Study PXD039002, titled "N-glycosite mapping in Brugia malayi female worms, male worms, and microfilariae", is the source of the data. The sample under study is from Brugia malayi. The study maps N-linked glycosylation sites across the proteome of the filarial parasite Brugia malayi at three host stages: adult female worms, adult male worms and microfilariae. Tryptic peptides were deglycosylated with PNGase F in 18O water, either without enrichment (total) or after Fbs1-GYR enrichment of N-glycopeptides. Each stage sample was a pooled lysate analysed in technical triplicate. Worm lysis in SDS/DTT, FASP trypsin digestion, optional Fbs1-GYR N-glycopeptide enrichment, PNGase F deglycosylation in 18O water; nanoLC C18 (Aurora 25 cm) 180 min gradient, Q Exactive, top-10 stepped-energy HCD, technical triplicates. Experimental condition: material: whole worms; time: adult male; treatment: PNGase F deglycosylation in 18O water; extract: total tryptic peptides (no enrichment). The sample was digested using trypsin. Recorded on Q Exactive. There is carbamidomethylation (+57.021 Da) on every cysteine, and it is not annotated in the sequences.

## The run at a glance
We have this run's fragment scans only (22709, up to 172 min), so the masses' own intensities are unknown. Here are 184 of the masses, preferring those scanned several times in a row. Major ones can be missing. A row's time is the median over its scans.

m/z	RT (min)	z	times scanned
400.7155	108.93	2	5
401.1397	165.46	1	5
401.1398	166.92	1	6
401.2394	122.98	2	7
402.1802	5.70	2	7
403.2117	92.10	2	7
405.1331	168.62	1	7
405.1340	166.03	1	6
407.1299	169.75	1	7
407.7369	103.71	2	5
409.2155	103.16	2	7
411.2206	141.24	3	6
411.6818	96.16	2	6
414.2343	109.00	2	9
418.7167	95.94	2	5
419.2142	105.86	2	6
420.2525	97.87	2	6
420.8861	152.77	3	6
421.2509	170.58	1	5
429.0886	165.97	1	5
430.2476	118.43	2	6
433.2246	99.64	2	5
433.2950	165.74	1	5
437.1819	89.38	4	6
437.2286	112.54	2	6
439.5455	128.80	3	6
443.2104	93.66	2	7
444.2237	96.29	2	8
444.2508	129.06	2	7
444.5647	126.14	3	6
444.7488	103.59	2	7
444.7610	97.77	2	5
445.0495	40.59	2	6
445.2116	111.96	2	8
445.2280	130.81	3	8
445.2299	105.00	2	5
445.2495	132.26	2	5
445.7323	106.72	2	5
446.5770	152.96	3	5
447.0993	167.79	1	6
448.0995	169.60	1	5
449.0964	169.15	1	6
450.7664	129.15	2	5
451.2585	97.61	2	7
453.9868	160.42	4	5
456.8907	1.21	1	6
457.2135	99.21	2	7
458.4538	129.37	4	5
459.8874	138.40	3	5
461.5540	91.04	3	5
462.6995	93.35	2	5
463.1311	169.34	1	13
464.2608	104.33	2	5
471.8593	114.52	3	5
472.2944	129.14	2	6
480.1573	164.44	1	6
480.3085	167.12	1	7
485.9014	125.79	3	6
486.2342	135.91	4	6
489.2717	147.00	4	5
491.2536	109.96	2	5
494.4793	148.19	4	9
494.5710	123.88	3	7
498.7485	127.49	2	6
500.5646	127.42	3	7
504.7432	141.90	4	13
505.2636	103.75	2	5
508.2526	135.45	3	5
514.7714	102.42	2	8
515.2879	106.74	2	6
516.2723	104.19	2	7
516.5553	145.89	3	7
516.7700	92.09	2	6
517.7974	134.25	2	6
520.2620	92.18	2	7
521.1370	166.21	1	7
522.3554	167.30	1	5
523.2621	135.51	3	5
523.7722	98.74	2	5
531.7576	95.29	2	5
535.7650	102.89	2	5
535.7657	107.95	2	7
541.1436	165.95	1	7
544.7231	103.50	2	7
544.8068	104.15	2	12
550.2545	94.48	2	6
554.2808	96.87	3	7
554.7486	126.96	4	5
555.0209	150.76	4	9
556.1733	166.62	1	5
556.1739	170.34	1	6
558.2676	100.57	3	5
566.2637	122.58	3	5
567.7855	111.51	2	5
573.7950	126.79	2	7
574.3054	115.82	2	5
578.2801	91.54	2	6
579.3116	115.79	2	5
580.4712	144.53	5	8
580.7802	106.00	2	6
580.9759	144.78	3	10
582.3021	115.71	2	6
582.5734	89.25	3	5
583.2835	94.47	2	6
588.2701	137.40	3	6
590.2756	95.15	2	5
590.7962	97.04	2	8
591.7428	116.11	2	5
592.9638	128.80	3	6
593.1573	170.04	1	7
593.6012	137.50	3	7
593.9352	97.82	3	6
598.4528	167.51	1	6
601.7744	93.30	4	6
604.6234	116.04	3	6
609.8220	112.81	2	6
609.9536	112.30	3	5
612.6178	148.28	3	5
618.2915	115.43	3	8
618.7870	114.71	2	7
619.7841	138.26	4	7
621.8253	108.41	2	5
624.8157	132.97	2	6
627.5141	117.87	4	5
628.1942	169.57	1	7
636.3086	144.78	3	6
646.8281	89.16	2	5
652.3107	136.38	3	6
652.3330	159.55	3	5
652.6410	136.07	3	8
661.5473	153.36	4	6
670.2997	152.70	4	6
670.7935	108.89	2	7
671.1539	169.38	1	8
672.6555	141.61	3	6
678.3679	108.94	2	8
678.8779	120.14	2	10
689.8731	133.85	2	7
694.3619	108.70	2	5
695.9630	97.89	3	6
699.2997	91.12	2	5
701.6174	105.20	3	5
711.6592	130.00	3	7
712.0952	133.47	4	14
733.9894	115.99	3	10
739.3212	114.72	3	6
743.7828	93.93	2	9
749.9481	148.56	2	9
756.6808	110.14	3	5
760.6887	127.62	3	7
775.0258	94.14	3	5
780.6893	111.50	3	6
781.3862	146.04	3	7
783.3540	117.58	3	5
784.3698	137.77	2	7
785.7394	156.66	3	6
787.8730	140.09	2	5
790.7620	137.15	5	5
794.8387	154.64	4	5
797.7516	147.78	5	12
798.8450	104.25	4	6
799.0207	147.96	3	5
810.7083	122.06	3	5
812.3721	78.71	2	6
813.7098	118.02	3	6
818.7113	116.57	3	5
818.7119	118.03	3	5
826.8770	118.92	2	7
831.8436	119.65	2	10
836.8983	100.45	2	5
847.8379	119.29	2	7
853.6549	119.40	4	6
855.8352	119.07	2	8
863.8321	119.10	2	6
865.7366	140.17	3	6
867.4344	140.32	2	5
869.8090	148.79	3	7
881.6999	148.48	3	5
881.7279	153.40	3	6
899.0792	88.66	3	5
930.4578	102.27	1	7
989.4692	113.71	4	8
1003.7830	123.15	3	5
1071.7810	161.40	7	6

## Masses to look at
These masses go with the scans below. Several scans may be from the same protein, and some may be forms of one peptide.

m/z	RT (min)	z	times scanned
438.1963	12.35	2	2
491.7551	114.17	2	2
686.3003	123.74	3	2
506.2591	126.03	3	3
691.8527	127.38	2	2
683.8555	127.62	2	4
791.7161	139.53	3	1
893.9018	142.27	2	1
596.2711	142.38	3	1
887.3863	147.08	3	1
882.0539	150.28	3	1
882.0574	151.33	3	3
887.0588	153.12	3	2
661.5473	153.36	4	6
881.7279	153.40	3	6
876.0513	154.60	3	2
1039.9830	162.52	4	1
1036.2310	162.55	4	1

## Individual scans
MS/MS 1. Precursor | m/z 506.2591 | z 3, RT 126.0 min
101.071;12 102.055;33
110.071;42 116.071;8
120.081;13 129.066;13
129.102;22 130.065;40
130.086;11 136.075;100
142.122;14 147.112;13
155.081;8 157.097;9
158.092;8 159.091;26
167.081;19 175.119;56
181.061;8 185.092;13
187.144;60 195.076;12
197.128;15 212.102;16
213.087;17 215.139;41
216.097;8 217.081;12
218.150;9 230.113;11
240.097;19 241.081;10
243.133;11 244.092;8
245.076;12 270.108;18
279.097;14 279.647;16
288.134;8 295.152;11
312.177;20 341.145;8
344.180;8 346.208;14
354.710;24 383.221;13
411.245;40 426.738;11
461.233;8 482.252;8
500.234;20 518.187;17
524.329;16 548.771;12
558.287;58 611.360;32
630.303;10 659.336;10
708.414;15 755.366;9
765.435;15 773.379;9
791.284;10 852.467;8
Possible sequences:
- ITIEWTNTPDGAAK (very high, 99%)
From: Major sperm protein (A0A5S6PMP6)
Marked peaks:
102.055,imm(E)
129.102,y_1-18
130.086,y_1-17
147.112,y_1
159.091,imm(W)
187.144,a_2
197.128,b_2-18
215.139,b_2
218.150,y_2
244.092,internal-DGA
270.108,internal-PDG
279.647,y_6(2+)
341.145,internal-PDGA
344.180,internal-TIE
346.208,y_4
461.233,y_5
558.287,y_6
659.336,y_7
755.366,y_8-18
773.379,y_8
Probable second peptide in the scan: QEYDESGPSIVHR (3+), giving y_1 175.119, y_2 312.177, y_3 411.245, y_4 524.329, y_5 611.360, y_6 708.414, y_7 765.435, y_8 852.467

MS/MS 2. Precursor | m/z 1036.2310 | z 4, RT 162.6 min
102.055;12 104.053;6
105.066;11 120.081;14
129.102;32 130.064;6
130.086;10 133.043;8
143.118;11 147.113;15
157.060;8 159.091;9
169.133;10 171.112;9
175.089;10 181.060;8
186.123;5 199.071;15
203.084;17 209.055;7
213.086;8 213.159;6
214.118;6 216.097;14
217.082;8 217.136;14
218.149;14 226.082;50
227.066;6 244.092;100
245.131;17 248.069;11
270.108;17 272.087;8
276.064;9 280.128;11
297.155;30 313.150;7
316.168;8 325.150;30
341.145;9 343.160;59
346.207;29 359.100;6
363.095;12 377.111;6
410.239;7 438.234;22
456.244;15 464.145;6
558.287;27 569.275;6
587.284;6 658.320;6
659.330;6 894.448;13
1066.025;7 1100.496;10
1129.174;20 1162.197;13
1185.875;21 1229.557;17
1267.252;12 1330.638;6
Against scan 1, this peptide measures about 2625.14 Da heavier. The peaks in common include that scan's y_1, y_2, y_4, y_6 and y_7.
Possible sequences:
- ENVLMAVSCDTFDASKEDINN(+0.98)DRITIEWTNTPDGAAK (moderate, 65%)
- ENVLMAVSCDTFDASKEDIN(+0.98)NDRITIEWTNTPDGAAK (very low, 15%)
- ENVLMAVSCDTFDASKEDINNDRITIEWTN(+0.98)TPDGAAK (very low, 5%)
The fragments leave the site open.
From: Major sperm protein (A0A5S6PMP6)
Marked peaks (first sequence):
102.055,a_1
104.053,imm(M)
120.081,imm(F)
129.102,y_1-18
130.086,y_1-17
133.043,imm(C(cam))
143.118,internal-AV-28
147.113,y_1
159.091,imm(W)
171.112,internal-AV
175.089,internal-MA-28
186.123,internal-NV-28
199.071,internal-DT-18
203.084,internal-MA
213.086,internal-PD
213.159,internal-VL
214.118,internal-NV
216.097,a_2
217.082,internal-DT
217.136,internal-LM-28
218.149,y_2
226.082,b_2-18
227.066,b_2-17
244.092,b_2
245.131,internal-LM
248.069,internal-SC
270.108,internal-PDG
276.064,internal-CD
313.150,internal-NTP
316.168,internal-LMA
325.150,b_3-18
341.145,internal-PDGA
343.160,b_3
346.207,y_4
359.100,internal-CDT-18
363.095,internal-SCD
377.111,internal-CDT
438.234,b_4-18
456.244,b_4
464.145,internal-SCDT
558.287,y_6
569.275,b_5-18
587.284,b_5
658.320,b_6
659.330,y_7
894.448,y_16(2+)
1129.174,y_30(3+)
1162.197,y_31(3+)
1185.875,y_32(3+)
1229.557,y_33(3+)
1267.252,y_34(3+)
1330.638,y_24(2+)

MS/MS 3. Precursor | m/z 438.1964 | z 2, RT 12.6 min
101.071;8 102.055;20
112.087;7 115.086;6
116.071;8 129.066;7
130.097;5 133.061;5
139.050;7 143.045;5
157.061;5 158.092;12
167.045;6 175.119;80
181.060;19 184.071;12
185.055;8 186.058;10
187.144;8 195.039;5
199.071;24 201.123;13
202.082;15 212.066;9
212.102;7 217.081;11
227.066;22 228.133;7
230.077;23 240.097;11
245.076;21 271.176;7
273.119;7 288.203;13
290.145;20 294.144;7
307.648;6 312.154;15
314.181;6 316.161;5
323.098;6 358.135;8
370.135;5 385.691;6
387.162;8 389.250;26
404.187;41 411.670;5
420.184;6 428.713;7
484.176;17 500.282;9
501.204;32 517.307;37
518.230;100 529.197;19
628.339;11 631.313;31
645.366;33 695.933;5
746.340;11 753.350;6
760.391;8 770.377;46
Possible sequences:
- EDINNDR (very high, 99%)
From: Major sperm protein (A0A5S6PMP6)
Marked peaks:
102.055,a_1
112.087,imm(R-17)
158.092,y_1-17
175.119,y_1
217.081,a_2
227.066,b_2-18
228.133,internal-IN
245.076,b_2
273.119,y_2-17
290.145,y_2
307.648,y_5-17(2+)
316.161,y_5(2+)
387.162,y_3-17
404.187,y_3
501.204,y_4-17
518.230,y_4
631.313,y_5
746.340,y_6
Probable second peptide in the scan: NDQQTIR (2+), giving b_2 230.077, y_2 288.203, b_3 358.135, y_3 389.250, y_4 517.307, y_5 645.366, y_6 760.391

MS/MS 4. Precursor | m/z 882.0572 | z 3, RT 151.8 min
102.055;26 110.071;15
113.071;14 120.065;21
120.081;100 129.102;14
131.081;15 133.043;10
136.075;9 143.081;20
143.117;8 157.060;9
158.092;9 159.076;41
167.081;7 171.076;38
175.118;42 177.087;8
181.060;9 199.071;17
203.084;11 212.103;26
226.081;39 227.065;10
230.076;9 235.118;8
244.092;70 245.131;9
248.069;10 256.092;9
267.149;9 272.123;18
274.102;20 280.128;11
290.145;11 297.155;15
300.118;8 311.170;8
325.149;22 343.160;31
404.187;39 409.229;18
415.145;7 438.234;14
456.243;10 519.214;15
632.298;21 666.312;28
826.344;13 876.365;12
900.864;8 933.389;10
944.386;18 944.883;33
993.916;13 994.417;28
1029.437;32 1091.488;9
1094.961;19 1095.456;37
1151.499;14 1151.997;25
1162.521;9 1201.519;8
Compared with scan 3, the neutral mass is about 1768.77 Da heavier. Recurring here: that scan's y_1, y_2 and y_3.
Possible sequences:
- ENVLMAVSCDTFDASKEDIN(+0.98)NDR (high, 95%)
From: Major sperm protein (A0A5S6PMP6)
Marked peaks:
102.055,a_1
120.081,imm(F)
131.081,internal-AS-28
133.043,imm(C(cam))
158.092,y_1-17
159.076,internal-AS
175.118,y_1
203.084,internal-MA
226.081,b_2-18
227.065,b_2-17
230.076,internal-N(+0.98)N
244.092,b_2
245.131,internal-LM
248.069,internal-SC
256.092,internal-DAS-18
274.102,internal-DAS
290.145,y_2
325.149,b_3-18
343.160,b_3
404.187,y_3
438.234,b_4-18
456.243,b_4
519.214,y_4
632.298,y_5
876.365,y_7
900.864,y_15(2+)
944.386,y_16(2+)
944.883,y_16(2+) iso1
993.916,y_17(2+)
994.417,y_17(2+) iso1
1029.437,y_18(2+)
1091.488,y_9
1094.961,y_19(2+)
1095.456,y_19(2+) iso1
1151.499,y_20(2+)
1151.997,y_20(2+) iso1
1162.521,y_10

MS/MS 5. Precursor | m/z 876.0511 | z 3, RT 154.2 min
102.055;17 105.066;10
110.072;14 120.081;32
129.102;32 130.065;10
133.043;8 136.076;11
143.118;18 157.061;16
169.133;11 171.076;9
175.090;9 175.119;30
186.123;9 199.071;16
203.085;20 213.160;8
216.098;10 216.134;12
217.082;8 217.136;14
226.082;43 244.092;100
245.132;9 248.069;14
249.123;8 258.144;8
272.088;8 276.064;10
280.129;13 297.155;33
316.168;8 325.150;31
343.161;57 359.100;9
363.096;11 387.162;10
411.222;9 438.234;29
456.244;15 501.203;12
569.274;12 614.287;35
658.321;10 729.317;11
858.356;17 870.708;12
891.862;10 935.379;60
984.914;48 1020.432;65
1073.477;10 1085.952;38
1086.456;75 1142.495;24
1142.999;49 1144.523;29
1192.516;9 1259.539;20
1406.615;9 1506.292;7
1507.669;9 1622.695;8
Relative to scan 4, this peptide measures about 18.02 Da lighter. The peaks in common include that scan's b_2, b_3, b_4 and y_1. Shifted by that mass: that scan's y_4 to 501.203, y_5 to 614.287, y_7 to 858.356, y_9 to 1073.477, y_10 to 1144.523.
Possible sequences:
- ENVLMAVSCDTFDASKEDINN(-17.03)DR (low, 55%)
- ENVLMAVSCDTFDASKEDIN(-17.03)NDR (very low, 20%)
The fragments leave the site open.
From: Major sperm protein (A0A5S6PMP6), if the peptide is right
Marked peaks (first sequence):
102.055,a_1
120.081,imm(F)
133.043,imm(C(cam))
175.090,internal-MA-28
175.119,y_1
199.071,internal-DT-18
203.085,internal-MA
213.160,internal-VL
216.098,a_2
216.134,internal-SK
217.082,internal-DT
217.136,internal-LM-28
226.082,b_2-18
244.092,b_2
245.132,internal-LM
248.069,internal-SC
249.123,internal-TF
258.144,internal-KE
276.064,internal-CD
316.168,internal-LMA
325.150,b_3-18
343.161,b_3
363.096,internal-SCD
387.162,y_3
438.234,b_4-18
456.244,b_4
501.203,y_4
569.274,b_5-18
614.287,y_5
658.321,b_6
729.317,y_6
858.356,y_7
891.862,y_15(2+)
935.379,y_16(2+)
984.914,y_17(2+)
1020.432,y_18(2+)
1073.477,y_9
1085.952,y_19(2+)
1086.456,y_19(2+) iso1
1142.495,y_20(2+)
1142.999,y_20(2+) iso1
1144.523,y_10
1259.539,y_11
1406.615,y_12
1507.669,y_13
1622.695,y_14

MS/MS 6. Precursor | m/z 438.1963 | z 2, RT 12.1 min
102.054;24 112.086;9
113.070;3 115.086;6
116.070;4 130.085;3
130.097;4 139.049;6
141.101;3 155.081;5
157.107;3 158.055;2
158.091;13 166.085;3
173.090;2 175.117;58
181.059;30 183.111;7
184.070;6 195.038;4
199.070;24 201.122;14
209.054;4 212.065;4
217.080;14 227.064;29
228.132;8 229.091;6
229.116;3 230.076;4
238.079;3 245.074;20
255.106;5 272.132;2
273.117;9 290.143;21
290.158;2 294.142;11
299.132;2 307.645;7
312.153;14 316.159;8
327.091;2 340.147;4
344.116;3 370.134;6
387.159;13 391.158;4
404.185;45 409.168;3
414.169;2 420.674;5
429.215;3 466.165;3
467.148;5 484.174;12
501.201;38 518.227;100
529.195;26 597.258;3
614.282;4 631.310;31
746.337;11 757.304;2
The same precursor as scan 3. Shared peaks include that scan's b_2, y_1, y_2, y_3, y_4, y_5, y_5(2+) and y_6.
Possible sequences:
- EDINNDR (very high, 99%)
From: Major sperm protein (A0A5S6PMP6)
Marked peaks:
102.054,a_1
112.086,imm(R-17)
157.107,y_1-18
158.091,y_1-17
175.117,y_1
201.122,internal-DI-28
217.080,a_2
227.064,b_2-18
228.132,internal-IN
229.091,internal-NN
229.116,internal-DI
230.076,internal-ND
245.074,b_2
272.132,y_2-18
273.117,y_2-17
290.143,y_2
307.645,y_5-17(2+)
316.159,y_5(2+)
340.147,b_3-18
344.116,internal-NND
387.159,y_3-17
404.185,y_3
501.201,y_4-17
518.227,y_4
614.282,y_5-17
631.310,y_5
746.337,y_6

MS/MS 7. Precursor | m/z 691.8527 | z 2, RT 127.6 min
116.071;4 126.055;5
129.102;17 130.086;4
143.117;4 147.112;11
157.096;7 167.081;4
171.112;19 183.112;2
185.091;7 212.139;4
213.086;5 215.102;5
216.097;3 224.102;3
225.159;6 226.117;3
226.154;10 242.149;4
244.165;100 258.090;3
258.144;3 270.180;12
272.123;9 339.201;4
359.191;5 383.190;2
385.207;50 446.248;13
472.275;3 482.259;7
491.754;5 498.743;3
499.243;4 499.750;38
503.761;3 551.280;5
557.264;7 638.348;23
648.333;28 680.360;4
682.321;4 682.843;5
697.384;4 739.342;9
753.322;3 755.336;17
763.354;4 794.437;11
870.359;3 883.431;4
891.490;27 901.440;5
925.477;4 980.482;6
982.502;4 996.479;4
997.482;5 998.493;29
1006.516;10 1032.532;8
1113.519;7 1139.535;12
Possible sequences:
- LGVDPP(+15.99)CGVLDPK (moderate, 70%)
From: Major sperm protein (A0A5S6PMP6), if the peptide is right
Marked peaks:
129.102,y_1-18
130.086,y_1-17
143.117,a_2
147.112,y_1
157.096,internal-GV
171.112,b_2
185.091,internal-DP-28
213.086,internal-DP
215.102,internal-VD
226.154,y_2-18
244.165,y_2
270.180,b_3
272.123,internal-GVD
359.191,y_3
385.207,b_4
472.275,y_4
482.259,b_5
499.750,y_9(2+)
557.264,y_10(2+)
682.843,prec-18(2+)
755.336,b_7
883.431,y_8-18
901.440,y_8
980.482,y_9-18
998.493,y_9
1113.519,y_10
1139.535,b_11

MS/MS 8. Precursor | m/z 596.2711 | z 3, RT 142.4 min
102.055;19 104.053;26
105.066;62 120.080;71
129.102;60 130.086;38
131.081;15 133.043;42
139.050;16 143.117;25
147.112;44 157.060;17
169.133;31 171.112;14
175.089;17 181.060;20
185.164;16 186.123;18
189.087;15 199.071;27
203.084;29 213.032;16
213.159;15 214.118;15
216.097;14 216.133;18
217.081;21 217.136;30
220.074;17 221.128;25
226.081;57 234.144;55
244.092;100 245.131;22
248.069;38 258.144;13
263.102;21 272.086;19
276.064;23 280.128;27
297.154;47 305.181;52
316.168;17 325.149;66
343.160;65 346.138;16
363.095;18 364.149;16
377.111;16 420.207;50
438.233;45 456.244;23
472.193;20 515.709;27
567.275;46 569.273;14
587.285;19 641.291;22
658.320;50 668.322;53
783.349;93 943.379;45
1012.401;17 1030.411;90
Compared with scan 4, the neutral mass is about 857.36 Da lighter. The peaks in common include scan 4's b_2, b_3 and b_4. Moved by the same mass, divided by the ion's charge: scan 4's y_15(2+) to 472.193 (y_8(2+) here), y_16(2+) to 515.709 (y_9(2+) here).
Possible sequences:
- ENVLMAVSCDTFDASK (very high, 99%)
From: Major sperm protein (A0A5S6PMP6)
Marked peaks:
102.055,a_1
104.053,imm(M)
120.080,imm(F)
129.102,y_1-18
130.086,y_1-17
133.043,imm(C(cam))
143.117,internal-AV-28
147.112,y_1
171.112,internal-AV
175.089,internal-MA-28
185.164,internal-VL-28
186.123,internal-NV-28
189.087,internal-DT-28
199.071,internal-DT-18
203.084,internal-MA
213.159,internal-VL
214.118,internal-NV
216.097,a_2
216.133,y_2-18
217.081,internal-DT
217.136,internal-LM-28
220.074,internal-SC-28
226.081,b_2-18
234.144,y_2
244.092,b_2
245.131,internal-LM
248.069,internal-SC
258.144,internal-AVS
263.102,internal-FD
276.064,internal-CD
305.181,y_3
316.168,internal-LMA
325.149,b_3-18
343.160,b_3
346.138,internal-DTF-18
363.095,internal-SCD
364.149,internal-DTF
377.111,internal-CDT
420.207,y_4
438.233,b_4-18
456.244,b_4
472.193,y_8(2+)
515.709,y_9(2+)
567.275,y_5
569.273,b_5-18
587.285,b_5
641.291,b_6-17
658.320,b_6
668.322,y_6
783.349,y_7
943.379,y_8
1012.401,y_9-18
1030.411,y_9

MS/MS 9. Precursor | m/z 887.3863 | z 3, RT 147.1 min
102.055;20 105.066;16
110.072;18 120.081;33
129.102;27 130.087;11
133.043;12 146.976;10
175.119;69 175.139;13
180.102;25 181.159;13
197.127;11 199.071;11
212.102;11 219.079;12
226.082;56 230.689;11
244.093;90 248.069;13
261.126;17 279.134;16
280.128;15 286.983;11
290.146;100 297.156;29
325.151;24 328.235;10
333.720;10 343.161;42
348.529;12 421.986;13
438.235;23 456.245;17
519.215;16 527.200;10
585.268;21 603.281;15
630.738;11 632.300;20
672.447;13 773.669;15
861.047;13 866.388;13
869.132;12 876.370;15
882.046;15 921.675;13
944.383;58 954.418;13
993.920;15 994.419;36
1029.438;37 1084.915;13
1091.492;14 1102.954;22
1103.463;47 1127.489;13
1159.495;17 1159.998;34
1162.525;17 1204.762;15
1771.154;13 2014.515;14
Against scan 4, this peptide measures about 15.99 Da heavier. The peaks in common include scan 4's y_4, y_5, y_7, y_9, y_10, y_16(2+), y_17(2+) and y_18(2+). Shifted by that mass, divided by the ion's charge: scan 4's y_19(2+) to 1102.954, y_20(2+) to 1159.495.
Possible sequences:
- ENVLM(+15.99)AVSCDTFDASKEDINN(+0.98)DR (high, 95%)
From: Major sperm protein (A0A5S6PMP6)
Marked peaks:
102.055,a_1
120.081,imm(F)
133.043,imm(C(cam))
175.119,y_1
219.079,internal-M(+15.99)A
226.082,b_2-18
244.093,b_2
248.069,internal-SC
261.126,internal-LM(+15.99)
290.146,y_2
325.151,b_3-18
343.161,b_3
438.235,b_4-18
456.245,b_4
519.215,y_4
585.268,b_5-18
603.281,b_5
632.300,y_5
876.370,y_7
944.383,y_16(2+)
993.920,y_17(2+)
1029.438,y_18(2+)
1091.492,y_9
1102.954,y_19(2+)
1103.463,y_19(2+) iso1
1159.495,y_20(2+)
1159.998,y_20(2+) iso1
1162.525,y_10

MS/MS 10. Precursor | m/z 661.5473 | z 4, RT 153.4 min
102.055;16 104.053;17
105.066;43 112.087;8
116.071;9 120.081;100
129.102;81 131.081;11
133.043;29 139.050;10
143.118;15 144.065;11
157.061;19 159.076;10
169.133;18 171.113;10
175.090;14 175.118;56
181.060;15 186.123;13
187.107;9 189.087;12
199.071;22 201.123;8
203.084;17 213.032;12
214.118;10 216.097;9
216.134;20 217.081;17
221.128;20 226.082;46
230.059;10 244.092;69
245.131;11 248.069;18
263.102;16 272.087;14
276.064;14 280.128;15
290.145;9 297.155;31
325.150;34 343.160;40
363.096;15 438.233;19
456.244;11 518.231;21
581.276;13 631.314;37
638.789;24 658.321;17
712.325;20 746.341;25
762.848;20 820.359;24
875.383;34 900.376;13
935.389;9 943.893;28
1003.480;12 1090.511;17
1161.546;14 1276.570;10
Compared with scan 4, the neutral mass is about 0.99 Da lighter. The peaks in common include scan 4's b_2, b_3, b_4, y_1 and y_2. Moved by the same mass: that scan's y_4 to 518.231, y_5 to 631.314, y_7 to 875.383, y_9 to 1090.511, y_10 to 1161.546.
Possible sequences:
- ENVLMAVSCDTFDASKEDINNDR (very high, 99%)
From: Major sperm protein (A0A5S6PMP6)
Marked peaks:
102.055,a_1
104.053,imm(M)
112.087,imm(R-17)
120.081,imm(F)
131.081,internal-AS-28
133.043,imm(C(cam))
143.118,internal-AV-28
159.076,internal-AS
171.113,internal-AV
175.090,internal-MA-28
175.118,y_1
186.123,internal-NV-28
187.107,internal-VS
189.087,internal-DT-28
199.071,internal-DT-18
203.084,internal-MA
214.118,internal-NV
216.097,a_2
216.134,internal-SK
217.081,internal-DT
226.082,b_2-18
230.059,internal-SC-18
244.092,b_2
245.131,internal-LM
248.069,internal-SC
263.102,internal-FD
276.064,internal-CD
290.145,y_2
325.150,b_3-18
343.160,b_3
363.096,internal-SCD
438.233,b_4-18
456.244,b_4
518.231,y_4
581.276,y_10(2+)
631.314,y_5
638.789,y_11(2+)
658.321,b_6
712.325,y_12(2+)
746.341,y_6
762.848,y_13(2+)
820.359,y_14(2+)
875.383,y_7
900.376,y_15(2+)
943.893,y_16(2+)
1003.480,y_8
1090.511,y_9
1161.546,y_10
1276.570,y_11

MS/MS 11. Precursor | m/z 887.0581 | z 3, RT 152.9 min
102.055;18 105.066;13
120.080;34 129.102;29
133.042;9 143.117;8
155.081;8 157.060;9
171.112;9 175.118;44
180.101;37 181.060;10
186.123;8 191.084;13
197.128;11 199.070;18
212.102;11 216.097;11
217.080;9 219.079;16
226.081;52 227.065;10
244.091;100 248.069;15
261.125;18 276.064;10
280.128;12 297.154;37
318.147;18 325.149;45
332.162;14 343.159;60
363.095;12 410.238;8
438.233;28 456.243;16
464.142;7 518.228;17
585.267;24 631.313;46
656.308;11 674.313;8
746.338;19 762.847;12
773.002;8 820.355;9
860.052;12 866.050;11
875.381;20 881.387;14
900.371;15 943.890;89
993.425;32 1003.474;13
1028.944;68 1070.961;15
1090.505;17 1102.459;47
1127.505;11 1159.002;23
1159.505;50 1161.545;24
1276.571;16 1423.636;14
Compared with scan 9, the neutral mass is about 0.98 Da lighter. Shared peaks include scan 9's b_2, b_3, b_4 and y_1. Shifted by that mass: that scan's y_4 to 518.228, y_5 to 631.313, y_7 to 875.381, y_9 to 1090.505, y_10 to 1161.545.
Possible sequences:
- ENVLM(+15.99)AVSCDTFDASKEDINNDR (very high, 99%)
From: Major sperm protein (A0A5S6PMP6)
Marked peaks:
102.055,a_1
120.080,imm(F)
133.042,imm(C(cam))
143.117,internal-AV-28
171.112,internal-AV
175.118,y_1
191.084,internal-M(+15.99)A-28
199.070,internal-DT-18
216.097,a_2
217.080,internal-DT
219.079,internal-M(+15.99)A
226.081,b_2-18
227.065,b_2-17
244.091,b_2
248.069,internal-SC
261.125,internal-LM(+15.99)
276.064,internal-CD
318.147,internal-M(+15.99)AV
325.149,b_3-18
332.162,internal-LM(+15.99)A
343.159,b_3
363.095,internal-SCD
438.233,b_4-18
456.243,b_4
464.142,internal-SCDT
518.228,y_4
585.267,b_5-18
631.313,y_5
656.308,b_6-18
674.313,b_6
746.338,y_6
762.847,y_13(2+)
773.002,y_20(3+)
820.355,y_14(2+)
875.381,y_7
900.371,y_15(2+)
943.890,y_16(2+)
993.425,y_17(2+)
1003.474,y_8
1028.944,y_18(2+)
1090.505,y_9
1102.459,y_19(2+)
1159.002,y_20(2+)
1159.505,y_20(2+) iso1
1161.545,y_10
1276.571,y_11
1423.636,y_12

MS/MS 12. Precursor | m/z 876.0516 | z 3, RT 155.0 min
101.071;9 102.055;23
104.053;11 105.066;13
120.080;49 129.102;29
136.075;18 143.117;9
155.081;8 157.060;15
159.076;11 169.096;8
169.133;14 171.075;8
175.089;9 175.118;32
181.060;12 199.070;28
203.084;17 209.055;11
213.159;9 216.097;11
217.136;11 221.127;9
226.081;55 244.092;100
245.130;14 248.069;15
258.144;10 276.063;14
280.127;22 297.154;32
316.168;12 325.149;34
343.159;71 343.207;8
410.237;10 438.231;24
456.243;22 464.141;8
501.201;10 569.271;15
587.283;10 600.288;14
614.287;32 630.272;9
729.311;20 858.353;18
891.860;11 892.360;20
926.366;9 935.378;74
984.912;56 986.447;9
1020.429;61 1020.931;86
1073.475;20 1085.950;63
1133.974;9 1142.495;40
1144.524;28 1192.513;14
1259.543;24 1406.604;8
Possible sequences:
- ENVLMAVSCDTFDASKEDIN(-17.03)NDR (very low, 35%)
- ENVLMAVSCDTFDASKEDINN(-17.03)DR (very low, 35%)
The fragments leave the site open.
From: Major sperm protein (A0A5S6PMP6), if the peptide is right
Marked peaks (first sequence):
102.055,a_1
104.053,imm(M)
120.080,imm(F)
159.076,internal-AS
175.089,internal-MA-28
175.118,y_1
203.084,internal-MA
213.159,internal-VL
216.097,a_2
217.136,internal-LM-28
226.081,b_2-18
244.092,b_2
245.130,internal-LM
248.069,internal-SC
258.144,internal-KE
276.063,internal-CD
316.168,internal-LMA
325.149,b_3-18
343.159,b_3
438.231,b_4-18
456.243,b_4
464.141,internal-SCDT
501.201,y_4
569.271,b_5-18
587.283,b_5
614.287,y_5
630.272,y_11(2+)
729.311,y_6
858.353,y_7
891.860,y_15(2+)
892.360,y_15(2+) iso1
926.366,y_16-18(2+)
935.378,y_16(2+)
984.912,y_17(2+)
986.447,y_8
1020.429,y_18(2+)
1020.931,y_18(2+) iso1
1073.475,y_9
1085.950,y_19(2+)
1133.974,y_20-17(2+)
1142.495,y_20(2+)
1144.524,y_10
1259.543,y_11
1406.604,y_12

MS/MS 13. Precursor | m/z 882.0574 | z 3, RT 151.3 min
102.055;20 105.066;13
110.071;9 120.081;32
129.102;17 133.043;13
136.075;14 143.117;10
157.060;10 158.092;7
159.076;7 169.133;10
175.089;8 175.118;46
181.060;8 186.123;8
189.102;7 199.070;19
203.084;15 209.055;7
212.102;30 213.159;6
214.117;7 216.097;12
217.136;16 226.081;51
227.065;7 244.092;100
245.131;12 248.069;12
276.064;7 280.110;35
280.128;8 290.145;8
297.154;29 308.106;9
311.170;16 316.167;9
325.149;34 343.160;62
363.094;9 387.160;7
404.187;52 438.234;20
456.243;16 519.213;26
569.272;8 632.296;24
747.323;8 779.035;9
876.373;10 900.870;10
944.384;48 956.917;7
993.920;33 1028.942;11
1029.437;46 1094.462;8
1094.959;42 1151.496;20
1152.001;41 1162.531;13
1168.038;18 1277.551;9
The same precursor as scan 4. Shared peaks include scan 4's y_7, y_10, y_15(2+), y_16(2+), y_17(2+), y_18(2+), y_19(2+) and y_20(2+).
Possible sequences:
- ENVLMAVSCDTFDASKEDIN(+0.98)NDR (very high, 98%)
From: Major sperm protein (A0A5S6PMP6)
Marked peaks:
102.055,a_1
120.081,imm(F)
133.043,imm(C(cam))
158.092,y_1-17
159.076,internal-AS
175.089,internal-MA-28
175.118,y_1
186.123,internal-NV-28
203.084,internal-MA
213.159,internal-VL
214.117,internal-NV
216.097,a_2
217.136,internal-LM-28
226.081,b_2-18
227.065,b_2-17
244.092,b_2
245.131,internal-LM
248.069,internal-SC
276.064,internal-CD
290.145,y_2
316.167,internal-LMA
325.149,b_3-18
343.160,b_3
363.094,internal-SCD
387.160,y_3-17
404.187,y_3
438.234,b_4-18
456.243,b_4
519.213,y_4
569.272,b_5-18
632.296,y_5
747.323,y_6
876.373,y_7
900.870,y_15(2+)
944.384,y_16(2+)
993.920,y_17(2+)
1029.437,y_18(2+)
1094.959,y_19(2+)
1151.496,y_20(2+)
1152.001,y_20(2+) iso1
1162.531,y_10
1277.551,y_11

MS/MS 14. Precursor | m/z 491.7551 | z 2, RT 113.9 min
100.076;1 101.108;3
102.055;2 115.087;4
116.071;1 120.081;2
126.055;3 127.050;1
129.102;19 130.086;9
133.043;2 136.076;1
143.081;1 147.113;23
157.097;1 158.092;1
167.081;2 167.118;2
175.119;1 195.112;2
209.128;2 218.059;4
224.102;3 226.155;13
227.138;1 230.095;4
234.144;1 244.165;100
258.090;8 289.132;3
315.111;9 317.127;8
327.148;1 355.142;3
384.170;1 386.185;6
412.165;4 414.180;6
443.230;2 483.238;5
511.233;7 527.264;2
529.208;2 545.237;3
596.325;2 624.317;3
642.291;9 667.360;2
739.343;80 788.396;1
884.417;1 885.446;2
Possible sequences:
- PPCGVLDPK (very high, 99%)
From: Major sperm protein (A0A5S6PMP6)
Marked peaks:
101.108,imm(K)
129.102,y_1-18
130.086,y_1-17
133.043,imm(C(cam))
147.113,y_1
157.097,internal-GV
167.118,a_2
195.112,b_2
218.059,internal-CG
226.155,y_2-18
227.138,y_2-17
230.095,internal-PC-28
244.165,y_2
258.090,internal-PC
315.111,internal-PCG
317.127,internal-CGV
327.148,a_3
355.142,b_3
384.170,a_4
386.185,y_7-17(2+)
412.165,b_4
414.180,internal-PCGV
443.230,y_8(2+)
483.238,prec-17(2+)
511.233,b_5
527.264,internal-PCGVL
596.325,a_6
624.317,b_6
642.291,internal-PCGVLD
739.343,b_7
788.396,y_7
885.446,y_8

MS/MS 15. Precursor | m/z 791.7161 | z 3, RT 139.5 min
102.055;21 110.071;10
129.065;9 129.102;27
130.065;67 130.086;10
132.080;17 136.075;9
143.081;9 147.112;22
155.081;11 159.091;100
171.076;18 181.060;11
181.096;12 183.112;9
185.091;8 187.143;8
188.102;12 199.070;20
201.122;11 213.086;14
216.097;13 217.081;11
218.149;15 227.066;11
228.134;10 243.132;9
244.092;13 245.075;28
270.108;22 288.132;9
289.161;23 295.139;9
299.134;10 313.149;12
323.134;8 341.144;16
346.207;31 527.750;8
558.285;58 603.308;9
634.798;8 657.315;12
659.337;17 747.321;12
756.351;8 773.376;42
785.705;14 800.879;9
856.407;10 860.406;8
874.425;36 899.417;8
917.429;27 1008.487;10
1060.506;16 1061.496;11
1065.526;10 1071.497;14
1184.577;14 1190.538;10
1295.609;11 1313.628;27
Against scan 1, this peptide measures about 856.37 Da heavier. The peaks in common include scan 1's y_1, y_2, y_4, y_6, y_7 and y_8. Shifted by that mass: that scan's b_2 to 1071.497 (b_9 here).
Possible sequences:
- EDINNDRITIEWTNTPDGAAK (very high, 99%)
From: Major sperm protein (A0A5S6PMP6)
Marked peaks:
102.055,a_1
129.065,internal-GA
129.102,y_1-18
130.086,y_1-17
143.081,internal-AA
147.112,y_1
159.091,imm(W)
185.091,internal-PD-28
188.102,internal-TN-28
201.122,y_2-17
213.086,internal-PD
216.097,internal-TN
217.081,a_2
218.149,y_2
227.066,b_2-18
228.134,internal-IN
243.132,internal-IE
244.092,internal-DGA
245.075,b_2
270.108,internal-PDG
288.132,internal-WT
295.139,internal-NTP-18
313.149,internal-NTP
341.144,internal-PDGA
346.207,y_4
558.285,y_6
657.315,b_11(2+)
659.337,y_7
756.351,y_8-17
773.376,y_8
785.705,prec-18(3+)
800.879,b_13(2+)
856.407,y_9-18
874.425,y_9
899.417,b_15-18(2+)
1008.487,y_18(2+)
1060.506,y_10
1071.497,b_9
1184.577,b_10
1295.609,b_11-18
1313.628,b_11

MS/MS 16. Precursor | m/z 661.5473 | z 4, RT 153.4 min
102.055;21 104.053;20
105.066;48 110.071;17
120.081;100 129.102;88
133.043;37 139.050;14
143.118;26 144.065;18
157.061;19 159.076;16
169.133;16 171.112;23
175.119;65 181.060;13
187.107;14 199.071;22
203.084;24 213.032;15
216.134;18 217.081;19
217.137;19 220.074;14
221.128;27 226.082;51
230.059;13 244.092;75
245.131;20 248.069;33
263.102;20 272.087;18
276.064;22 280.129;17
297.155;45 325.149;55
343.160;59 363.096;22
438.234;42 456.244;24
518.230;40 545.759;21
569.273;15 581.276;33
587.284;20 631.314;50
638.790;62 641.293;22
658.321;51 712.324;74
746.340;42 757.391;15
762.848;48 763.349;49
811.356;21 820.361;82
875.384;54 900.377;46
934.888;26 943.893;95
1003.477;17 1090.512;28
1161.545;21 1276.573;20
The same precursor as scan 10 and at about the same time. Recurring here: that scan's y_10(2+), y_11, y_11(2+), y_12(2+), y_13(2+), y_14(2+), y_15(2+) and y_16(2+).
Possible sequences:
- ENVLMAVSCDTFDASKEDINNDR (very high, 99%)
From: Major sperm protein (A0A5S6PMP6)
Marked peaks:
102.055,a_1
104.053,imm(M)
120.081,imm(F)
133.043,imm(C(cam))
143.118,internal-AV-28
159.076,internal-AS
171.112,internal-AV
175.119,y_1
187.107,internal-VS
199.071,internal-DT-18
203.084,internal-MA
216.134,internal-SK
217.081,internal-DT
217.137,internal-LM-28
220.074,internal-SC-28
226.082,b_2-18
230.059,internal-SC-18
244.092,b_2
245.131,internal-LM
248.069,internal-SC
263.102,internal-FD
276.064,internal-CD
325.149,b_3-18
343.160,b_3
363.096,internal-SCD
438.234,b_4-18
456.244,b_4
518.230,y_4
545.759,y_9(2+)
569.273,b_5-18
581.276,y_10(2+)
587.284,b_5
631.314,y_5
638.790,y_11(2+)
641.293,b_6-17
658.321,b_6
712.324,y_12(2+)
746.340,y_6
757.391,b_7
762.848,y_13(2+)
763.349,y_13(2+) iso1
811.356,y_14-18(2+)
820.361,y_14(2+)
875.384,y_7
900.377,y_15(2+)
934.888,y_16-18(2+)
943.893,y_16(2+)
1003.477,y_8
1090.512,y_9
1161.545,y_10
1276.573,y_11

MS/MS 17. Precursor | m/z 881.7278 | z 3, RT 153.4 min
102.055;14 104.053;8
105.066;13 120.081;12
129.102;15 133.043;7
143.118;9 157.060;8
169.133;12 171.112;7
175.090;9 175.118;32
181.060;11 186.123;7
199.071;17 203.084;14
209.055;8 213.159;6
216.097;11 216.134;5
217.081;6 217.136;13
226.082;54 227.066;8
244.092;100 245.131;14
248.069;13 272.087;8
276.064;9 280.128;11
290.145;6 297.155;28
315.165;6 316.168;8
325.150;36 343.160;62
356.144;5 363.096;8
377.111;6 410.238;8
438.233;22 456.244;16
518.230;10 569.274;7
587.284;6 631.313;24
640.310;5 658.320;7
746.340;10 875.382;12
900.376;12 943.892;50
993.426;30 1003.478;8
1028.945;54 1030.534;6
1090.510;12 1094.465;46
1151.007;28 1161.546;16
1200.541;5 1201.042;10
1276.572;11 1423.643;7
The same neutral mass as scan 10, at another charge and at about the same time. Shared peaks include scan 10's y_6, y_7, y_8, y_9, y_10, y_11, y_15(2+) and y_16(2+).
Possible sequences:
- ENVLMAVSCDTFDASKEDINNDR (very high, 99%)
From: Major sperm protein (A0A5S6PMP6)
Marked peaks:
102.055,a_1
104.053,imm(M)
120.081,imm(F)
133.043,imm(C(cam))
143.118,internal-AV-28
171.112,internal-AV
175.090,internal-MA-28
175.118,y_1
199.071,internal-DT-18
203.084,internal-MA
213.159,internal-VL
216.097,a_2
216.134,internal-SK
217.081,internal-DT
217.136,internal-LM-28
226.082,b_2-18
227.066,b_2-17
244.092,b_2
245.131,internal-LM
248.069,internal-SC
276.064,internal-CD
290.145,y_2
315.165,a_3
316.168,internal-LMA
325.150,b_3-18
343.160,b_3
363.096,internal-SCD
377.111,internal-CDT
438.233,b_4-18
456.244,b_4
518.230,y_4
569.274,b_5-18
587.284,b_5
631.313,y_5
640.310,b_6-18
658.320,b_6
746.340,y_6
875.382,y_7
900.376,y_15(2+)
943.892,y_16(2+)
993.426,y_17(2+)
1003.478,y_8
1028.945,y_18(2+)
1090.510,y_9
1094.465,y_19(2+)
1151.007,y_20(2+)
1161.546,y_10
1200.541,y_21(2+)
1201.042,y_21(2+) iso1
1276.572,y_11
1423.643,y_12

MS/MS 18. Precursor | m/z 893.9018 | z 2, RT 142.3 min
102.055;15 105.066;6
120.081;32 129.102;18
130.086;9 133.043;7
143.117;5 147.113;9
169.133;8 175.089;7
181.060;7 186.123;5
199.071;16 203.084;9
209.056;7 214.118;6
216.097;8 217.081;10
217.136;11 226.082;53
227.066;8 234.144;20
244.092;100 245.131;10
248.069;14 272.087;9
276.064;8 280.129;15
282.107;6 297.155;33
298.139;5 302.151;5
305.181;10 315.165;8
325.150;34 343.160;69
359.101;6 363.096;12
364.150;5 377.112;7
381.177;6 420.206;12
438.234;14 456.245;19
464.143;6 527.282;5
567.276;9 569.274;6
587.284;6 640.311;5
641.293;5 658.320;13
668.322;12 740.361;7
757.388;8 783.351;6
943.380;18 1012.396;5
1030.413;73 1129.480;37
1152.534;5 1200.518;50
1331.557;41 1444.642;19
Same neutral mass as scan 8, at another charge and at about the same time. Recurring here: scan 8's y_2, y_3, y_4, y_5, y_6, y_7, y_8 and y_9.
Possible sequences:
- ENVLMAVSCDTFDASK (very high, 99%)
From: Major sperm protein (A0A5S6PMP6)
Marked peaks:
102.055,a_1
120.081,imm(F)
129.102,y_1-18
130.086,y_1-17
133.043,imm(C(cam))
147.113,y_1
175.089,internal-MA-28
186.123,internal-NV-28
199.071,internal-DT-18
203.084,internal-MA
214.118,internal-NV
216.097,a_2
217.081,internal-DT
217.136,internal-LM-28
226.082,b_2-18
227.066,b_2-17
234.144,y_2
244.092,b_2
245.131,internal-LM
248.069,internal-SC
276.064,internal-CD
302.151,internal-MAV
305.181,y_3
315.165,a_3
325.150,b_3-18
343.160,b_3
359.101,internal-CDT-18
363.096,internal-SCD
364.150,internal-DTF
377.112,internal-CDT
420.206,y_4
438.234,b_4-18
456.245,b_4
464.143,internal-SCDT
567.276,y_5
569.274,b_5-18
587.284,b_5
640.311,b_6-18
641.293,b_6-17
658.320,b_6
668.322,y_6
740.361,b_7-17
757.388,b_7
783.351,y_7
943.380,y_8
1012.396,y_9-18
1030.413,y_9
1129.480,y_10
1200.518,y_11
1331.557,y_12
1444.642,y_13

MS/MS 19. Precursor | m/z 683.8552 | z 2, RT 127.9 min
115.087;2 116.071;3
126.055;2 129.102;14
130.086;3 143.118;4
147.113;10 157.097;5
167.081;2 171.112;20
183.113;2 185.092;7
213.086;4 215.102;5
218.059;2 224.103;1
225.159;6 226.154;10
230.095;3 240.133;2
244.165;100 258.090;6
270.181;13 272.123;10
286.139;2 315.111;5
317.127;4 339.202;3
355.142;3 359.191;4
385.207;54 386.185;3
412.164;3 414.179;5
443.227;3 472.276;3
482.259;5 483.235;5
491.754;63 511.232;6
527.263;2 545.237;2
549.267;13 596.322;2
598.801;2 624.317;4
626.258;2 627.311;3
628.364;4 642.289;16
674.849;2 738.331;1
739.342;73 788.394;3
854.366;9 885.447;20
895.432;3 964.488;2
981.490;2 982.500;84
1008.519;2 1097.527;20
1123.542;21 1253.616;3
Against scan 14, the neutral mass is about 384.20 Da heavier. Shared peaks include scan 14's y_1, y_2, y_7, y_8 and y_8(2+). Shifted by that mass: scan 14's b_3 to 739.342 (b_7 here), b_5 to 895.432 (b_9 here), b_6 to 1008.519 (b_10 here), b_7 to 1123.542 (b_11 here).
Possible sequences:
- LGVDPPCGVLDPK (very high, 99%)
From: Major sperm protein (A0A5S6PMP6)
Marked peaks:
129.102,y_1-18
130.086,y_1-17
143.118,a_2
147.113,y_1
157.097,internal-GV
171.112,b_2
185.092,internal-DP-28
213.086,internal-DP
215.102,internal-VD
218.059,internal-CG
226.154,y_2-18
230.095,internal-PC-28
244.165,y_2
258.090,internal-PC
270.181,b_3
272.123,internal-GVD
315.111,internal-PCG
317.127,internal-CGV
355.142,internal-PPC
359.191,y_3
385.207,b_4
386.185,y_7-17(2+)
412.164,internal-PPCG
414.179,internal-PCGV
443.227,y_8(2+)
472.276,y_4
482.259,b_5
483.235,y_9-17(2+)
491.754,y_9(2+)
511.232,internal-PPCGV
527.263,internal-PCGVL
549.267,y_10(2+)
598.801,y_11(2+)
624.317,internal-PPCGVL
627.311,y_12(2+)
628.364,y_6
642.289,internal-PCGVLD
674.849,prec-18(2+)
739.342,b_7
788.394,y_7
885.447,y_8
895.432,b_9
964.488,y_9-18
982.500,y_9
1008.519,b_10
1097.527,y_10
1123.542,b_11
1253.616,y_12

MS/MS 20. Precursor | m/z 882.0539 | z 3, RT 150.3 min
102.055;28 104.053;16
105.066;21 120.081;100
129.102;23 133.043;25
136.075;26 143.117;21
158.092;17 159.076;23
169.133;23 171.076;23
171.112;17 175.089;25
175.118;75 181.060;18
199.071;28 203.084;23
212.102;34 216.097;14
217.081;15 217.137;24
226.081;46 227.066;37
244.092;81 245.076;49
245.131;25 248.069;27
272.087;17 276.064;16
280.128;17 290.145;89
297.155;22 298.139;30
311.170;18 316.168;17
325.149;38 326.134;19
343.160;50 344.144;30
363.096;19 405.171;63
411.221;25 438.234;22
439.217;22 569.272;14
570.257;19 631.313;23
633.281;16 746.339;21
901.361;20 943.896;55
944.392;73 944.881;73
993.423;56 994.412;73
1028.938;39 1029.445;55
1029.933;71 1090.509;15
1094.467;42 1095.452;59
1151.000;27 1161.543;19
Possible sequences:
- ENVLMAVSCDTFDASKEDINNDR picked at isotope +1 (moderate, 65%)
- EN(+0.98)VLMAVSCDTFDASKEDINNDR (very low, 10%)
Deamidation and a 13C precursor both add about 1 Da.
From: Major sperm protein (A0A5S6PMP6), if the peptide is right
Marked peaks (first sequence):
102.055,a_1
104.053,imm(M)
120.081,imm(F)
133.043,imm(C(cam))
143.117,internal-AV-28
158.092,y_1-17
159.076,internal-AS
171.112,internal-AV
175.089,internal-MA-28
175.118,y_1
199.071,internal-DT-18
203.084,internal-MA
216.097,a_2
217.081,internal-DT
217.137,internal-LM-28
226.081,b_2-18
227.066,b_2-17
244.092,b_2
245.076,internal-ED
245.131,internal-LM
248.069,internal-SC
276.064,internal-CD
290.145,y_2
316.168,internal-LMA
325.149,b_3-18
326.134,b_3-17
343.160,b_3
363.096,internal-SCD
438.234,b_4-18
439.217,b_4-17
569.272,b_5-18
570.257,b_5-17
631.313,y_5
746.339,y_6
943.896,y_16(2+)
944.392,y_16(2+) iso1
993.423,y_17(2+)
1028.938,y_18(2+)
1029.445,y_18(2+) iso1
1090.509,y_9
1094.467,y_19(2+)
1151.000,y_20(2+)
1161.543,y_10

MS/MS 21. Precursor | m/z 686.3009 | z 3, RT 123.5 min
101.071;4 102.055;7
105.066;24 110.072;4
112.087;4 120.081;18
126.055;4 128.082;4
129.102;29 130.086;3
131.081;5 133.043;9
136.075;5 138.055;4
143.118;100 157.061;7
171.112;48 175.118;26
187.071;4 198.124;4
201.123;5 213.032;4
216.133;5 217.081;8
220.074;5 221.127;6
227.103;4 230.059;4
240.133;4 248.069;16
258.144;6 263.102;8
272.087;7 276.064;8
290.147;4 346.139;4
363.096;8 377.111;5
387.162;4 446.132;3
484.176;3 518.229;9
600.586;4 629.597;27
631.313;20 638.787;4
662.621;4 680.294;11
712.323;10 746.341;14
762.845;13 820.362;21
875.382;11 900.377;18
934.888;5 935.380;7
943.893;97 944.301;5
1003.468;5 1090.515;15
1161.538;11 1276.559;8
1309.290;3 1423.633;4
Relative to scan 10, this peptide measures about 586.28 Da lighter. Recurring here: scan 10's y_10, y_11, y_11(2+), y_12(2+), y_13(2+), y_14(2+), y_15(2+) and y_16(2+).
Possible sequences:
- AVSCDTFDASKEDINNDR (very high, 99%)
From: Major sperm protein (A0A5S6PMP6)
Marked peaks:
102.055,imm(E)
112.087,imm(R-17)
120.081,imm(F)
133.043,imm(C(cam))
143.118,a_2
171.112,b_2
175.118,y_1
187.071,internal-DA
198.124,internal-SK-18
216.133,internal-SK
217.081,internal-DT
220.074,internal-SC-28
230.059,internal-SC-18
240.133,b_3-18
248.069,internal-SC
258.144,b_3
263.102,internal-FD
276.064,internal-CD
290.147,y_2
363.096,internal-SCD
377.111,internal-CDT
387.162,y_3-17
518.229,y_4
600.586,y_15(3+)
629.597,y_16(3+)
631.313,y_5
638.787,y_11(2+)
662.621,y_17(3+)
680.294,prec-18(3+)
712.323,y_12(2+)
746.341,y_6
762.845,y_13(2+)
820.362,y_14(2+)
875.382,y_7
900.377,y_15(2+)
934.888,y_16-18(2+)
935.380,y_16-17(2+)
943.893,y_16(2+)
1003.468,y_8
1090.515,y_9
1161.538,y_10
1276.559,y_11
1423.633,y_12

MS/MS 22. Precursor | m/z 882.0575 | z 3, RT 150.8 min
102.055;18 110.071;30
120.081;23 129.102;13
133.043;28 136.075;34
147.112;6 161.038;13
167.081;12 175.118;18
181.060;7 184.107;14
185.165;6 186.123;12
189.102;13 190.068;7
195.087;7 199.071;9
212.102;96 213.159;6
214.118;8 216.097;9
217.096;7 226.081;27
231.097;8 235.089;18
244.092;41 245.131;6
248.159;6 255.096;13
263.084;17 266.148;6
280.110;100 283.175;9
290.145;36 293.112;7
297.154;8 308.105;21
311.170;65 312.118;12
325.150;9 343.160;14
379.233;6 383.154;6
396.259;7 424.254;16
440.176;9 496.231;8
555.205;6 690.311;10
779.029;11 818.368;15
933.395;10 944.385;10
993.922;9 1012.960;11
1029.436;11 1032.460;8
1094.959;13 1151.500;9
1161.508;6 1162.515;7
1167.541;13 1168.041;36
The same precursor as scan 13. A modification may sit on another residue here, which would move the fragments between the two sites. Shared peaks include that scan's b_3, y_1, y_2, y_16(2+), y_17(2+), y_18(2+), y_19(2+) and y_20(2+).
Possible sequences:
- ENVLMAVSCDTFDASKEDINN(+0.98)DR (high, 85%)
From: Major sperm protein (A0A5S6PMP6)
Marked peaks:
102.055,a_1
120.081,imm(F)
133.043,imm(C(cam))
175.118,y_1
216.097,a_2
226.081,b_2-18
244.092,b_2
290.145,y_2
325.150,b_3-18
343.160,b_3
944.385,y_16(2+)
993.922,y_17(2+)
1029.436,y_18(2+)
1094.959,y_19(2+)
1151.500,y_20(2+)

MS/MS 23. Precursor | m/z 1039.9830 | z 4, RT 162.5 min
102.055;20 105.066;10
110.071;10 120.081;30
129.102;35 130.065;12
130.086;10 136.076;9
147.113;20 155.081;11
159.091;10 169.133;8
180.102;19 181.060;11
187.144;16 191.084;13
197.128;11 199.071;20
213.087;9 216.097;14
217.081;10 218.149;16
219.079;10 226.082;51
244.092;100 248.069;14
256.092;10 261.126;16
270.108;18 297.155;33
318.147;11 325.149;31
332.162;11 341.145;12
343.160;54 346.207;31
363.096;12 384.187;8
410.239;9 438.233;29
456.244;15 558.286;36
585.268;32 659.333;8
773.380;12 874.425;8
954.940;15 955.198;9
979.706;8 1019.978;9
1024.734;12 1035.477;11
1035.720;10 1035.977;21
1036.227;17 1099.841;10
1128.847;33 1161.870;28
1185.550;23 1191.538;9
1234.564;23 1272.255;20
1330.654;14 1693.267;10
Compared with scan 11, the neutral mass is about 1497.75 Da heavier. Recurring here: scan 11's b_2, b_3 and b_4. Shifted by that mass, divided by the ion's charge: scan 11's y_20(3+) to 1272.255 (y_34(3+) here).
Possible sequences:
- ENVLM(+15.99)AVSCDTFDASKEDINNDRITIEWTNTPDGAAK (high, 90%)
From: Major sperm protein (A0A5S6PMP6)
Marked peaks:
102.055,a_1
120.081,imm(F)
129.102,y_1-18
130.086,y_1-17
147.113,y_1
159.091,imm(W)
191.084,internal-M(+15.99)A-28
199.071,internal-DT-18
213.087,internal-PD
216.097,a_2
217.081,internal-DT
218.149,y_2
219.079,internal-M(+15.99)A
226.082,b_2-18
244.092,b_2
248.069,internal-SC
261.126,internal-LM(+15.99)
270.108,internal-PDG
318.147,internal-M(+15.99)AV
325.149,b_3-18
332.162,internal-LM(+15.99)A
341.145,internal-PDGA
343.160,b_3
346.207,y_4
363.096,internal-SCD
438.233,b_4-18
456.244,b_4
558.286,y_6
585.268,b_5-18
659.333,y_7
773.380,b_7
874.425,y_9
1035.477,prec-18(4+)
1035.720,prec-17(4+)
1035.977,prec-17(4+) iso1
1036.227,prec-17(4+) iso2
1099.841,y_29(3+)
1128.847,b_29(3+)
1161.870,y_31(3+)
1185.550,y_32(3+)
1234.564,y_33(3+)
1272.255,y_34(3+)

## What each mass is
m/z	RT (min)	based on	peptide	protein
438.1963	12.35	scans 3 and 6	EDINNDR	Major sperm protein (A0A5S6PMP6)
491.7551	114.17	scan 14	PPCGVLDPK	Major sperm protein (A0A5S6PMP6)
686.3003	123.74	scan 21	AVSCDTFDASKEDINNDR	Major sperm protein (A0A5S6PMP6)
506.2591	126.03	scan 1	ITIEWTNTPDGAAK	Major sperm protein (A0A5S6PMP6)
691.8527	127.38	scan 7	LGVDPP(+15.99)CGVLDPK (uncertain)	Major sperm protein (A0A5S6PMP6), if the peptide is right
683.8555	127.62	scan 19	LGVDPPCGVLDPK	Major sperm protein (A0A5S6PMP6)
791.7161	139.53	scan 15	EDINNDRITIEWTNTPDGAAK	Major sperm protein (A0A5S6PMP6)
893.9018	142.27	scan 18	ENVLMAVSCDTFDASK	Major sperm protein (A0A5S6PMP6)
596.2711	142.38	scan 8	ENVLMAVSCDTFDASK	Major sperm protein (A0A5S6PMP6)
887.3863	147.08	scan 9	ENVLM(+15.99)AVSCDTFDASKEDINN(+0.98)DR	Major sperm protein (A0A5S6PMP6)
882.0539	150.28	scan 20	ENVLMAVSCDTFDASKEDINNDR picked at isotope +1 (uncertain)	Major sperm protein (A0A5S6PMP6), if the peptide is right
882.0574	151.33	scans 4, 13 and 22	ENVLMAVSCDTFDASKEDIN(+0.98)NDR	Major sperm protein (A0A5S6PMP6)
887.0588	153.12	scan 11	ENVLM(+15.99)AVSCDTFDASKEDINNDR	Major sperm protein (A0A5S6PMP6)
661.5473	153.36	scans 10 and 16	ENVLMAVSCDTFDASKEDINNDR	Major sperm protein (A0A5S6PMP6)
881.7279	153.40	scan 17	ENVLMAVSCDTFDASKEDINNDR	Major sperm protein (A0A5S6PMP6)
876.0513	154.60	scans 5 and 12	ENVLMAVSCDTFDASKEDINN(-17.03)DR (uncertain)	Major sperm protein (A0A5S6PMP6), if the peptide is right
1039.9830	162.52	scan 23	ENVLM(+15.99)AVSCDTFDASKEDINNDRITIEWTNTPDGAAK	Major sperm protein (A0A5S6PMP6)
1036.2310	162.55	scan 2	ENVLMAVSCDTFDASKEDINN(+0.98)DRITIEWTNTPDGAAK (site uncertain)	Major sperm protein (A0A5S6PMP6)

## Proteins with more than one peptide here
- Scans 1, 2, 3, 4, 6, 8, 9, 10, 11, 13, 14, 15, 16, 17, 18, 19, 21, 22 and 23: 9 peptides of Major sperm protein (A0A5S6PMP6). These scans cover residues 54-103 of its 127 residues. Scans 5, 7, 12 and 20 may belong here too.